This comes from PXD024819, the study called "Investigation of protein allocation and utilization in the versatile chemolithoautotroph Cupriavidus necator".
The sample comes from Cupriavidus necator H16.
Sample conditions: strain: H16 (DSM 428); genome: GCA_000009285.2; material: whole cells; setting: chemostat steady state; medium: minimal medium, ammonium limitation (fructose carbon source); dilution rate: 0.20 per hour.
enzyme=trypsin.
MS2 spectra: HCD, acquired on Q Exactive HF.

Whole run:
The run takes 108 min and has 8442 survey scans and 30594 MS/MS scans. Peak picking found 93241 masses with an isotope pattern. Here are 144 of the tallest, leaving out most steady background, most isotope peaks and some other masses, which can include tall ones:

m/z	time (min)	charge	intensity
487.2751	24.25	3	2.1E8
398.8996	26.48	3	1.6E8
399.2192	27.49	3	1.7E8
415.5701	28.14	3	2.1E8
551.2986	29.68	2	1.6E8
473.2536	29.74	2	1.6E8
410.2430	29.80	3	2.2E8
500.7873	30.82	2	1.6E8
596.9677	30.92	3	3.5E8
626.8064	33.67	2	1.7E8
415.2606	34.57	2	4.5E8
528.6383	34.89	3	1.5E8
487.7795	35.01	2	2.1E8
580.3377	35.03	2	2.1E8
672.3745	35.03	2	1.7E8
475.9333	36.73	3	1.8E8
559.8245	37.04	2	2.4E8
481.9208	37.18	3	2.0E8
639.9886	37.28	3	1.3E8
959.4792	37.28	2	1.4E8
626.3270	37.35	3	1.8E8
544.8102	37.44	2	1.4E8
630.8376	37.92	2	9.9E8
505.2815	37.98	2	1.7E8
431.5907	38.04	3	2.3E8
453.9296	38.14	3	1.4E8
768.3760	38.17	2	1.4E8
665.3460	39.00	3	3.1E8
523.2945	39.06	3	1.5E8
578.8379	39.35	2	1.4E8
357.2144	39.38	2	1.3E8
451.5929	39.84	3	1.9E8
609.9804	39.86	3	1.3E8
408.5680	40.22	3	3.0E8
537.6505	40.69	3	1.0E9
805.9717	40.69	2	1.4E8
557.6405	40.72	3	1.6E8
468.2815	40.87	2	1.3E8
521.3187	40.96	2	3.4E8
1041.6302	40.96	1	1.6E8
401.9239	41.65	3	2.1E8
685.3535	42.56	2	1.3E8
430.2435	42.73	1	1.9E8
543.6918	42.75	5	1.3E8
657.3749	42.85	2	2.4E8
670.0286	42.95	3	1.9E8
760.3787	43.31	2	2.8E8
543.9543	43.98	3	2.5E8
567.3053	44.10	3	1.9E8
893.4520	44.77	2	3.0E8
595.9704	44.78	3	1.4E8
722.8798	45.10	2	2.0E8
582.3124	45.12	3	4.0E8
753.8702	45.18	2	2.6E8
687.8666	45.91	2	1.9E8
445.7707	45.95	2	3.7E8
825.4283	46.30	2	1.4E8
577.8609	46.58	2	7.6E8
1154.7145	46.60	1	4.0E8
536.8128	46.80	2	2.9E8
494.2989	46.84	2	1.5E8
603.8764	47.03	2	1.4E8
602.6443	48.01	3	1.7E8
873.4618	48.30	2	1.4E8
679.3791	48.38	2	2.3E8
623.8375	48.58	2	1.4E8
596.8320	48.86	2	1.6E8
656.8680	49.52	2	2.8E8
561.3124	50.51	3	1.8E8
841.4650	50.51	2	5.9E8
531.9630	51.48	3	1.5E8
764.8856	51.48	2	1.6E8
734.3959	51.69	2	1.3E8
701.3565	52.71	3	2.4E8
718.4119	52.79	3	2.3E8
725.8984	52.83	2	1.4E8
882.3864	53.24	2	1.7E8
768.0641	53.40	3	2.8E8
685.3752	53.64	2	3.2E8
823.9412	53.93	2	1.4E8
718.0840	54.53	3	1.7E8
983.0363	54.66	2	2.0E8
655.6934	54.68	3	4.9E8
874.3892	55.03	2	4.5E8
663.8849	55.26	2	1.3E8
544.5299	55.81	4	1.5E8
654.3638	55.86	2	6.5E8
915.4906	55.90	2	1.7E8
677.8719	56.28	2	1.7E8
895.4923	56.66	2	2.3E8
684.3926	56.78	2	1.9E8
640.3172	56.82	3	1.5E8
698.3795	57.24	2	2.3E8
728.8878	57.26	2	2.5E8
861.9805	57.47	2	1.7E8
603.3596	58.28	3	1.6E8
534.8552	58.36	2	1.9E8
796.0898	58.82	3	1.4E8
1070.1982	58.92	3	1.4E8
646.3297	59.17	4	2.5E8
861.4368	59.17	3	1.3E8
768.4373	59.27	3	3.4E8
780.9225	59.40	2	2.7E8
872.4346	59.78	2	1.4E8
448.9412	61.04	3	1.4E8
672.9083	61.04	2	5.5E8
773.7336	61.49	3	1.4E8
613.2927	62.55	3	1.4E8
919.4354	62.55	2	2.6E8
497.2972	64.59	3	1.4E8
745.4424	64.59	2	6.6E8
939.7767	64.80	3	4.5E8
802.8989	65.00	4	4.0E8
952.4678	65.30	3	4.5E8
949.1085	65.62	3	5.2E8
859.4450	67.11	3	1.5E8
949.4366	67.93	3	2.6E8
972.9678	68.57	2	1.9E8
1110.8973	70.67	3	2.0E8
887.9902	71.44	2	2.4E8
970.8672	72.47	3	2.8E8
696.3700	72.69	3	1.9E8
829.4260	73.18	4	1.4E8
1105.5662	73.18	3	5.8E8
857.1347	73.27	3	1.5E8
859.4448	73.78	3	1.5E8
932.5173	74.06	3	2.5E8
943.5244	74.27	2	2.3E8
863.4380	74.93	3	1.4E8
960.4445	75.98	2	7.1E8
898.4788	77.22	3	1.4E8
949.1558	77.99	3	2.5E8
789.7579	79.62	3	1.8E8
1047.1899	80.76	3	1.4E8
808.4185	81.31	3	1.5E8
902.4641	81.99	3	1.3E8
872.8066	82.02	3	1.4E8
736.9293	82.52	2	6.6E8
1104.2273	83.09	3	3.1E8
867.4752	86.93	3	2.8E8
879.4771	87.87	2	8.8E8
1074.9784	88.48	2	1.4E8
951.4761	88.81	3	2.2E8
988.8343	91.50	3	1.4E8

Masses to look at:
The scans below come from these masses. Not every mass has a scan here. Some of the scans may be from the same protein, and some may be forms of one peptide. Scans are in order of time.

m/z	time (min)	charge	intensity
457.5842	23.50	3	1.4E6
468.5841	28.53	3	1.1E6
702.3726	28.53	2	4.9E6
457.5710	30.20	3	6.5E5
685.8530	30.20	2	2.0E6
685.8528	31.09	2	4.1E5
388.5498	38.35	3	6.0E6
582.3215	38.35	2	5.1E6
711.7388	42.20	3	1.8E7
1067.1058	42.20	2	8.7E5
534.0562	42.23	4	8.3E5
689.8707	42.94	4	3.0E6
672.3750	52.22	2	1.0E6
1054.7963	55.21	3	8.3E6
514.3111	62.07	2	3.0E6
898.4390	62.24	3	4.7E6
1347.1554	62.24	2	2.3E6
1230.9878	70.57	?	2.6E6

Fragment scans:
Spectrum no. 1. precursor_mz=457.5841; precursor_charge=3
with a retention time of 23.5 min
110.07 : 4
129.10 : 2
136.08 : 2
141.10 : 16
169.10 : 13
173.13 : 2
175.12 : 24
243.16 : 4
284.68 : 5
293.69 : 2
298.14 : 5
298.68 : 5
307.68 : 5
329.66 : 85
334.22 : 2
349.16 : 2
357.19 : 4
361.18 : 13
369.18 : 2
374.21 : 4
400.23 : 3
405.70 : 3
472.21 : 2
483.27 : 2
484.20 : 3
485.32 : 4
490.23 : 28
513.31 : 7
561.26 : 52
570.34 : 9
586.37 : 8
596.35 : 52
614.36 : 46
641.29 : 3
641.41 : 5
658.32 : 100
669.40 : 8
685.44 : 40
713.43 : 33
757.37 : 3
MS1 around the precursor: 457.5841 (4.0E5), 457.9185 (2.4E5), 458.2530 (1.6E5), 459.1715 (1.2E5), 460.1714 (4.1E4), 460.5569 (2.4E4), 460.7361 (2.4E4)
Call: VRGSITVPAEADR, 99%
Source protein: Leucine--tRNA ligase (leuS, Q0K707)
Assigned peaks: y1 = 175.12, y3 = 361.18, y4 = 490.23, y5 = 561.26, y6 = 658.32, y6 2+ = 329.66, b4 = 400.23, b5 = 513.31, b6 = 614.36, b6 2+ = 307.68, b7 = 713.43, y4-H2O = 472.21, y6-NH3 = 641.29, b6-H2O = 596.35, b6-H2O 2+ = 298.68, a5 = 485.32, a6 = 586.37, a7 = 685.44, PA-CO internal = 141.10, PA internal = 169.10, PAE internal = 298.14, PAEA internal = 369.18, PAEAD internal = 484.20

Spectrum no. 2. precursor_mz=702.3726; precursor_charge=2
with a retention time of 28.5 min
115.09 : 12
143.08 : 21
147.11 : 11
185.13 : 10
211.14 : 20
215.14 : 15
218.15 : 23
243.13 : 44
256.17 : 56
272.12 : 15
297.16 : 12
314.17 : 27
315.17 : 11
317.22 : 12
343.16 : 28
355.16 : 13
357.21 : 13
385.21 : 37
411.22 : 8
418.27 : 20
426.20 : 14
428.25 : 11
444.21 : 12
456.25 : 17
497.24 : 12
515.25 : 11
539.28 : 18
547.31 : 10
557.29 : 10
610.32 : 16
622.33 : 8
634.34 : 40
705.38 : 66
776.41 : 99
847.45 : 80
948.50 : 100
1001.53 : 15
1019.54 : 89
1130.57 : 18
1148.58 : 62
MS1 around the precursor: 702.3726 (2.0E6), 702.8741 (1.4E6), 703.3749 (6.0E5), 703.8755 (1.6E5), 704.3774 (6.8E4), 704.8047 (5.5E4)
Call: AAIEATAAASETVAK, 99%
Source protein: Leucine--tRNA ligase (leuS, Q0K707)
Assigned peaks: y1 = 147.11, y2 = 218.15, y3 = 317.22, y4 = 418.27, y5 = 547.31, y6 = 634.34, y7 = 705.38, y8 = 776.41, y9 = 847.45, y10 = 948.50, y11 = 1019.54, y12 = 1148.58, b2 = 143.08, b3 = 256.17, b4 = 385.21, b5 = 456.25, b6 = 557.29, y11-H2O = 1001.53, y12-H2O = 1130.57, y13-H2O 2+ = 622.33, b6-H2O = 539.28, b7-H2O = 610.32, a2 = 115.09, a4 = 357.21, a5 = 428.25, AI internal = 185.13, IE-CO internal = 215.14, IE internal = 243.13, AIE internal = 314.17, ATAA internal = 315.17

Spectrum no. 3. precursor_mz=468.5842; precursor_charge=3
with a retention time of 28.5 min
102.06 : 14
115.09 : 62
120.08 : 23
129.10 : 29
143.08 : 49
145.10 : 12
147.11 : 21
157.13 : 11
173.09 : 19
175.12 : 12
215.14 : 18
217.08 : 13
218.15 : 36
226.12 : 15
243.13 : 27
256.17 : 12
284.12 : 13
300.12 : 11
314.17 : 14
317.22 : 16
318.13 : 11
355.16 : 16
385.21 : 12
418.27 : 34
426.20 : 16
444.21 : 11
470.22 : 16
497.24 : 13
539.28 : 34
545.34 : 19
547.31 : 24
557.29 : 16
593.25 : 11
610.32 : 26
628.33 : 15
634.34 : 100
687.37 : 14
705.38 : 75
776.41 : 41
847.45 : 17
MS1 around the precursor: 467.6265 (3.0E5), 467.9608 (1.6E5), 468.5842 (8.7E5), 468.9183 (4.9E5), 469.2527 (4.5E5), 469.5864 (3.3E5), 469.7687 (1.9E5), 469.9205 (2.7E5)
The same neutral mass as scan 2, at another charge and at about the same time. The peaks in common include that scan's y2, y3, y4, y5, y6, y7, y8 and y9.
Call: AAIEATAAASETVAK, 99%
Source protein: Leucine--tRNA ligase (leuS, Q0K707)
Assigned peaks: y1 = 147.11, y2 = 218.15, y3 = 317.22, y4 = 418.27, y5 = 547.31, y6 = 634.34, y7 = 705.38, y8 = 776.41, y9 = 847.45, b2 = 143.08, b3 = 256.17, b4 = 385.21, b6 = 557.29, b7 = 628.33, y1-H2O = 129.10, y7-H2O = 687.37, b6-H2O = 539.28, b7-H2O = 610.32, a2 = 115.09, AT-CO internal = 145.10, AT internal = 173.09, IE-CO internal = 215.14, SE internal = 217.08, IE internal = 243.13, SET-H2O internal = 300.12, AIE internal = 314.17, SET internal = 318.13, E immonium = 102.06

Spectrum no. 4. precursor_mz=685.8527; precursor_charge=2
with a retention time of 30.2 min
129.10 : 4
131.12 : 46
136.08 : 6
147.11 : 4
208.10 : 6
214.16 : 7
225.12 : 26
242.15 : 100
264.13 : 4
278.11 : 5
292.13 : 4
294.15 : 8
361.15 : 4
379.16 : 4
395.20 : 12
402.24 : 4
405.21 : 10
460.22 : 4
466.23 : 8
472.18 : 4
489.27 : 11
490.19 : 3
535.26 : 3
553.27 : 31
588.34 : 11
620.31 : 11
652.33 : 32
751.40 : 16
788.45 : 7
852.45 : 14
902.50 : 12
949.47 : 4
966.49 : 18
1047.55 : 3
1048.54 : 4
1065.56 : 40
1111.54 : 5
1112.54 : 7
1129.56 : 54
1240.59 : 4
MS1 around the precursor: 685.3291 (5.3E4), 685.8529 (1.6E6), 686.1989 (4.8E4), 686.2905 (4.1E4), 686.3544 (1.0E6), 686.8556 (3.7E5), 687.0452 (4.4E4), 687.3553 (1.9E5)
Call: IQYNTVVSATM[+15.9949]K, 99%
Source protein: Leucine--tRNA ligase (leuS, Q0K707)
Assigned peaks: y1 = 147.11, y2 = 294.15, y3 = 395.20, y4 = 466.23, y5 = 553.27, y6 = 652.33, y7 = 751.40, y8 = 852.45, y9 = 966.49, y10 = 1129.56, b2 = 242.15, b3 = 405.21, b5 = 620.31, y1-H2O = 129.10, y4-CH4SO = 402.24, y5-CH4SO = 489.27, y5-H2O = 535.26, y8-CH4SO = 788.45, y9-CH4SO = 902.50, y9-NH3 = 949.47, y10-CH4SO = 1065.56, y10-H2O = 1111.54, y10-NH3 = 1112.54, y11-NH3 = 1240.59, b2-NH3 = 225.12, a2 = 214.16, QY-CO internal = 264.13, YN internal = 278.11, QY internal = 292.13, YNT-H2O internal = 361.15, YNT internal = 379.16, Y immonium = 136.08

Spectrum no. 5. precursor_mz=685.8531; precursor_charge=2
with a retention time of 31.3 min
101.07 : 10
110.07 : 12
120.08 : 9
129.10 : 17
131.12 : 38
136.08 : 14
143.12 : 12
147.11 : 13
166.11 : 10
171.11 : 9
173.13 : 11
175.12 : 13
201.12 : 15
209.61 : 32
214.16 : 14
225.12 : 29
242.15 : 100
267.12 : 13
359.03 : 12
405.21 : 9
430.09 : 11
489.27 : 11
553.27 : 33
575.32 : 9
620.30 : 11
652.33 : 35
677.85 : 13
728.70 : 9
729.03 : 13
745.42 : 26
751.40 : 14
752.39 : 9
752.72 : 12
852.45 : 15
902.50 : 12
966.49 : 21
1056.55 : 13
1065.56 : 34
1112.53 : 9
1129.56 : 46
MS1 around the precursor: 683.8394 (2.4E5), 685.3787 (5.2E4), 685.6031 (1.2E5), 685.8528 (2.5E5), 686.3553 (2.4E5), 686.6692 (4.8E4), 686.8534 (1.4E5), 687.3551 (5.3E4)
Same precursor as scan 4. The peaks in common include scan 4's b5, y1, y5, y6, y7, y8, y9 and y10.
Call: IQYNTVVSATM[+15.9949]K, 99%
Source protein: Leucine--tRNA ligase (leuS, Q0K707)
Assigned peaks: y1 = 147.11, y5 = 553.27, y6 = 652.33, y7 = 751.40, y8 = 852.45, y9 = 966.49, y10 = 1129.56, b2 = 242.15, b3 = 405.21, b5 = 620.30, y1-H2O = 129.10, y5-CH4SO = 489.27, y9-CH4SO = 902.50, y10-CH4SO = 1065.56, y10-NH3 = 1112.53, b2-NH3 = 225.12, a2 = 214.16, TV-CO internal = 173.13, TV internal = 201.12, Q immonium = 101.07, Y immonium = 136.08

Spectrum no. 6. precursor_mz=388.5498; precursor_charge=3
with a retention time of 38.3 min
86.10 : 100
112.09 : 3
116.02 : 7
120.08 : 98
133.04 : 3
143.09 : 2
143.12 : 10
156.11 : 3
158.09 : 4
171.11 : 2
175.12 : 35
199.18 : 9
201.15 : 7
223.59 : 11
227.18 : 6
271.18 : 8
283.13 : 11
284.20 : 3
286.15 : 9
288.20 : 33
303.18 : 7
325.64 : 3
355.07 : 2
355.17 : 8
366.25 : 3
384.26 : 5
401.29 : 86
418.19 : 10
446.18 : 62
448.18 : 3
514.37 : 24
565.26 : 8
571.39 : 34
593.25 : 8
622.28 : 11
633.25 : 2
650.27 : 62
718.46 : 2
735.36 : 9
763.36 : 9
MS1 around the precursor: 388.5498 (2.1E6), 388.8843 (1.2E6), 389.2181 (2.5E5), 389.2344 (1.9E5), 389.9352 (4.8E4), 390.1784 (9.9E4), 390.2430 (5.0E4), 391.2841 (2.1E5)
Call: REC[+57.0215]FGILLR, 99%
Source protein: Leucine--tRNA ligase (leuS, Q0K707)
Assigned peaks: y1 = 175.12, y2 = 288.20, y3 = 401.29, y3 2+ = 201.15, y4 = 514.37, y5 = 571.39, y6 = 718.46, b2 = 286.15, b3 = 446.18, b3 2+ = 223.59, b4 = 593.25, b5 = 650.27, b5 2+ = 325.64, b6 = 763.36, y1-NH3 = 158.09, y2-NH3 = 271.18, y3-NH3 = 384.26, b5-NH3 = 633.25, a3 = 418.19, a4 = 565.26, a5 = 622.28, a6 = 735.36, GI-CO internal = 143.12, GI internal = 171.11, IL-CO internal = 199.18, IL internal = 227.18, GIL internal = 284.20, L/I immonium = 86.10, R-NH3 immonium = 112.09, F immonium = 120.08, C(cam) immonium = 133.04

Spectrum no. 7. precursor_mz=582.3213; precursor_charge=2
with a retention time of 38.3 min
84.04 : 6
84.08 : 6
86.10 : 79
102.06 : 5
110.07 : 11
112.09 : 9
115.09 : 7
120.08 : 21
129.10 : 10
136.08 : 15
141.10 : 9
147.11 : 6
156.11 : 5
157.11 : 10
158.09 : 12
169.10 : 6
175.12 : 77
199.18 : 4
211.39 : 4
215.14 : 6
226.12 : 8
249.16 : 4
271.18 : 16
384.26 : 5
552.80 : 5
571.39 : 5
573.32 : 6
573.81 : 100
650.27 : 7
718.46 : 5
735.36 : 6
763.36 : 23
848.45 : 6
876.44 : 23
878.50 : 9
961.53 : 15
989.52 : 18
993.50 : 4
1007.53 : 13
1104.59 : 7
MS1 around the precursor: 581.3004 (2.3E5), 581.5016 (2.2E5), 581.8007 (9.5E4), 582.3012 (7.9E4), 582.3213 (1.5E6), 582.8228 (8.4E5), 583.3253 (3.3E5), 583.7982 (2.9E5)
The same neutral mass as scan 6, in a different charge state and at about the same time. Shared peaks include scan 6's b5, b6, y1, y5 and y6.
Call: REC[+57.0215]FGILLR, 99%
Source protein: Leucine--tRNA ligase (leuS, Q0K707)
Assigned peaks: y1 = 175.12, y5 = 571.39, y6 = 718.46, y7 = 878.50, y8 = 1007.53, b5 = 650.27, b6 = 763.36, b7 = 876.44, b8 = 989.52, y1-H2O = 157.11, y1-NH3 = 158.09, y2-NH3 = 271.18, y3-NH3 = 384.26, a6 = 735.36, a7 = 848.45, a8 = 961.53, parent-H2O 2+ = 573.32, parent-NH3 2+ = 573.81, E-H2O immonium = 84.04, L/I immonium = 86.10, E immonium = 102.06, R-NH3 immonium = 112.09, F immonium = 120.08

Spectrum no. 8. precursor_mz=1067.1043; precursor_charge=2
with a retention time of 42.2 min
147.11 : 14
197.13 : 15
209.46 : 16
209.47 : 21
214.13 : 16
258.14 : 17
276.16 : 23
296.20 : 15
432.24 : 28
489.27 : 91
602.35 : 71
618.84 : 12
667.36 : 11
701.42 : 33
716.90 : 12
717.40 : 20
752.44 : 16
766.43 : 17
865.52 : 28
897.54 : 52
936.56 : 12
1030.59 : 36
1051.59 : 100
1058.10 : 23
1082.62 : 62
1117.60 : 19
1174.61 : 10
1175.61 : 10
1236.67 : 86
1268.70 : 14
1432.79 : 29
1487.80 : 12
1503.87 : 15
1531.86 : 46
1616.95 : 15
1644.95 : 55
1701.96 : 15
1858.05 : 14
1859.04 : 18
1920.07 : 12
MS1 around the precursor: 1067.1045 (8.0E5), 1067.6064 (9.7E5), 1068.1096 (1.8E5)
Call: GRPVGATLIADGQPVVIGGVEK, 99%
Source protein: Leucine--tRNA ligase (leuS, Q0K707)
Assigned peaks: y1 = 147.11, y2 = 276.16, y4 = 432.24, y5 = 489.27, y6 = 602.35, y7 = 701.42, y9 = 897.54, y11 = 1082.62, y20 = 1920.07, b2 = 214.13, b8 = 752.44, b9 = 865.52, b10 = 936.56, b11 = 1051.59, b13 = 1236.67, b13 2+ = 618.84, b14 2+ = 667.36, b15 = 1432.79, b15 2+ = 716.90, b16 = 1531.86, b16 2+ = 766.43, b17 = 1644.95, b18 = 1701.96, b20 = 1858.05, y2-H2O = 258.14, a16 = 1503.87, a17 = 1616.95, parent-H2O 2+ = 1058.10, PV internal = 197.13, PVV internal = 296.20, b15 2+ M+1 = 717.40, b20 M+1 = 1859.04

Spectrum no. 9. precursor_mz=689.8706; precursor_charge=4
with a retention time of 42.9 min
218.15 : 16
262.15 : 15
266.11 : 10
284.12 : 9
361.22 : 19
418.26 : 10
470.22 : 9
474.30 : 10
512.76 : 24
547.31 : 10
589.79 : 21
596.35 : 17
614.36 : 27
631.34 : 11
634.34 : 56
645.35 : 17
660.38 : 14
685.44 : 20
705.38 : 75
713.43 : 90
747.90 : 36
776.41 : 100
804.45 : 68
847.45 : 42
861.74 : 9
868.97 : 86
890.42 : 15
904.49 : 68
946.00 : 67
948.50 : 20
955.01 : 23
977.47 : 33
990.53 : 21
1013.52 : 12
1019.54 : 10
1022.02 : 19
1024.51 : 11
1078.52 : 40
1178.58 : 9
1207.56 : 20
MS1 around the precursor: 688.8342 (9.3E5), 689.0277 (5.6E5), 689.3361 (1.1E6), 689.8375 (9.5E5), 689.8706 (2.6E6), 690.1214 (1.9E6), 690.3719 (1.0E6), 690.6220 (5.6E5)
Call: VRGSITVPAEADRAAIEATAAASETVAK as its M+1 isotope, 90%
Source protein: Leucine--tRNA ligase (leuS, Q0K707)
Assigned peaks: y2 = 218.15, y4 = 418.26, y5 = 547.31, y6 = 634.34, y7 = 705.38, y8 = 776.41, y9 = 847.45, y10 = 948.50, y11 = 1019.54, y13 2+ = 631.34, y21 2+ = 1022.02, b6 = 614.36, b7 = 713.43, b15 2+ = 747.90, b16 2+ = 804.45, b17 2+ = 868.97, b18 2+ = 904.49, b19 2+ = 955.01, b20 2+ = 990.53, y21-NH3 2+ = 1013.52, b6-H2O = 596.35, b19-H2O 2+ = 946.00, a7 = 685.44

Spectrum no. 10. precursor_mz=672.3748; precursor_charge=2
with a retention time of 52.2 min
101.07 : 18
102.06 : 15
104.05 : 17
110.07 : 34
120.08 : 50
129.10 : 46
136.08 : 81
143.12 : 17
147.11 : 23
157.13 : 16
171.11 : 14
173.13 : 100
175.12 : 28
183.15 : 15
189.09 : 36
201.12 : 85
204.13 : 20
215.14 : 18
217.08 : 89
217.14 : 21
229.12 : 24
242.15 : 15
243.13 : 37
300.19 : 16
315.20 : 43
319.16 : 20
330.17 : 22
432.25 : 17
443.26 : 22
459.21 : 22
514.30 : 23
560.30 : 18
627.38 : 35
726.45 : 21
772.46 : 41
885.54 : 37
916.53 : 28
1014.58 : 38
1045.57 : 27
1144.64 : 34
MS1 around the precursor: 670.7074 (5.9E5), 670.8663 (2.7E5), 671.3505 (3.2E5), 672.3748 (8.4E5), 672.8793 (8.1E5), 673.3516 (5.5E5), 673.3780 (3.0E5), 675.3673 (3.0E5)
Call: SEIELVLQIN[+0.9840]GK, 99%
Source protein: Leucine--tRNA ligase (leuS, Q0K707)
Assigned peaks: y1 = 147.11, y2 = 204.13, y3 = 319.16, y4 = 432.25, y5 = 560.30, y7 = 772.46, y8 = 885.54, y9 = 1014.58, b2 = 217.08, b3 = 330.17, b4 = 459.21, y1-H2O = 129.10, a2 = 189.09, Q immonium = 101.07, E immonium = 102.06

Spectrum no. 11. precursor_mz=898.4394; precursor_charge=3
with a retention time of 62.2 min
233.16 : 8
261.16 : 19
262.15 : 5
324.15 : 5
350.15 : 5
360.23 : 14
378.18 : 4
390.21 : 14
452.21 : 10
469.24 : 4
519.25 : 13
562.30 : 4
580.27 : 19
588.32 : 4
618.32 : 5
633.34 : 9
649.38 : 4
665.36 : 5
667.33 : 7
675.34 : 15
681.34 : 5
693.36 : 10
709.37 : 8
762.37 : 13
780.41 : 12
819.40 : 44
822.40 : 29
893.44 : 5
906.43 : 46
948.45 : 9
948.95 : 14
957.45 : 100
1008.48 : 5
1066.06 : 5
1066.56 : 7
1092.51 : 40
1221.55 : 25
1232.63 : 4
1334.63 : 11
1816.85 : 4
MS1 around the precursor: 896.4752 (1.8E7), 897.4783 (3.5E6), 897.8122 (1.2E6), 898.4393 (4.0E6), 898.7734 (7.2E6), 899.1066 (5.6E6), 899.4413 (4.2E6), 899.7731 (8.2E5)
Call: LFVMFAAPPEQQLEWSGSGVEGASR, 99%
Source protein: Leucine--tRNA ligase (leuS, Q0K707)
Assigned peaks: y2 = 262.15, y4 = 390.21, y5 = 519.25, y6 = 618.32, y7 = 675.34, y8 = 762.37, y9 = 819.40, y10 = 906.43, y11 = 1092.51, y12 = 1221.55, y13 = 1334.63, y17 = 1816.85, y18 2+ = 957.45, b2 = 261.16, b3 = 360.23, b6 = 709.37, b7 = 780.41, y18-H2O 2+ = 948.45, y18-NH3 2+ = 948.95, a2 = 233.16, PPE internal = 324.15, MFA internal = 350.15, FVM internal = 378.18, PPEQ internal = 452.21, PPEQQ internal = 580.27, PPEQQL internal = 693.36

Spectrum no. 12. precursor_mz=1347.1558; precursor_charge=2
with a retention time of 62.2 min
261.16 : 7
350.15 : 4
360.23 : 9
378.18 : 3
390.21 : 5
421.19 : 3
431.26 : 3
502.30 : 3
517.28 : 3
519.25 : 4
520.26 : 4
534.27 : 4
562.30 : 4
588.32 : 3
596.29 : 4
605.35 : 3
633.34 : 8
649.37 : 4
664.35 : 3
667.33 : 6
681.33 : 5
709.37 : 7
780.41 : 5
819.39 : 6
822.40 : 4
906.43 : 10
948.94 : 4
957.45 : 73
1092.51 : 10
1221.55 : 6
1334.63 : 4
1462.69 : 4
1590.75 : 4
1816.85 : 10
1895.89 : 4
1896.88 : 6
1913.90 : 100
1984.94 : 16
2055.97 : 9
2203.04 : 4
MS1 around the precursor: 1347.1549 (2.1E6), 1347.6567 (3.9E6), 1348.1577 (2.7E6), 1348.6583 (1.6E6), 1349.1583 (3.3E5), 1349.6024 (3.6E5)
Same neutral mass as scan 11, in a different charge state and at about the same time. Recurring here: that scan's y5, y9, y10, y11, y12, y13, y17 and y18 2+.
Call: LFVMFAAPPEQQLEWSGSGVEGASR, 99%
Source protein: Leucine--tRNA ligase (leuS, Q0K707)
Assigned peaks: y4 = 390.21, y5 = 519.25, y9 = 819.39, y10 = 906.43, y11 = 1092.51, y12 = 1221.55, y13 = 1334.63, y14 = 1462.69, y15 = 1590.75, y17 = 1816.85, y18 = 1913.90, y18 2+ = 957.45, y19 = 1984.94, y20 = 2055.97, y21 = 2203.04, b2 = 261.16, b3 = 360.23, b6 = 709.37, b7 = 780.41, y18-H2O = 1895.89, y18-NH3 = 1896.88, y18-NH3 2+ = 948.94, MFA internal = 350.15, FVM internal = 378.18, MFAA internal = 421.19

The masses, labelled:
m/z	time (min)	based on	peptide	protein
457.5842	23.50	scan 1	VRGSITVPAEADR	leuS
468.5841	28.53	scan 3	AAIEATAAASETVAK	leuS
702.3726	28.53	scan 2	AAIEATAAASETVAK	leuS
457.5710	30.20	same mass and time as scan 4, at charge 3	IQYNTVVSATM[+15.9949]K	leuS
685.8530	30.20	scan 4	IQYNTVVSATM[+15.9949]K	leuS
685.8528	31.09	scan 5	IQYNTVVSATM[+15.9949]K	leuS
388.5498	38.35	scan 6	REC[+57.0215]FGILLR	leuS
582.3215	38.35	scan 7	REC[+57.0215]FGILLR	leuS
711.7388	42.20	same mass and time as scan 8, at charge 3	GRPVGATLIADGQPVVIGGVEK	leuS
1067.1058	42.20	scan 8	GRPVGATLIADGQPVVIGGVEK	leuS
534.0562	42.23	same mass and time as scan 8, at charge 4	GRPVGATLIADGQPVVIGGVEK	leuS
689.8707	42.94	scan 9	VRGSITVPAEADRAAIEATAAASETVAK as its M+1 isotope	leuS
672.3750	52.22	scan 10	SEIELVLQIN[+0.9840]GK	leuS
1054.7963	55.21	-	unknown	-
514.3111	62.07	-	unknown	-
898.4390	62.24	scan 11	LFVMFAAPPEQQLEWSGSGVEGASR	leuS
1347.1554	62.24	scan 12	LFVMFAAPPEQQLEWSGSGVEGASR	leuS
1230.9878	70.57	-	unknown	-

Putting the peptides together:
- Scans 1, 2, 3, 4, 5, 6, 7, 8, 9, 10, 11 and 12: 8 peptides of Leucine--tRNA ligase (leuS, Q0K707). These scans cover residues 1085-1106, 1131-1155, 1204-1215, 1232-1240 and 1282-1321 of its 1343 residues.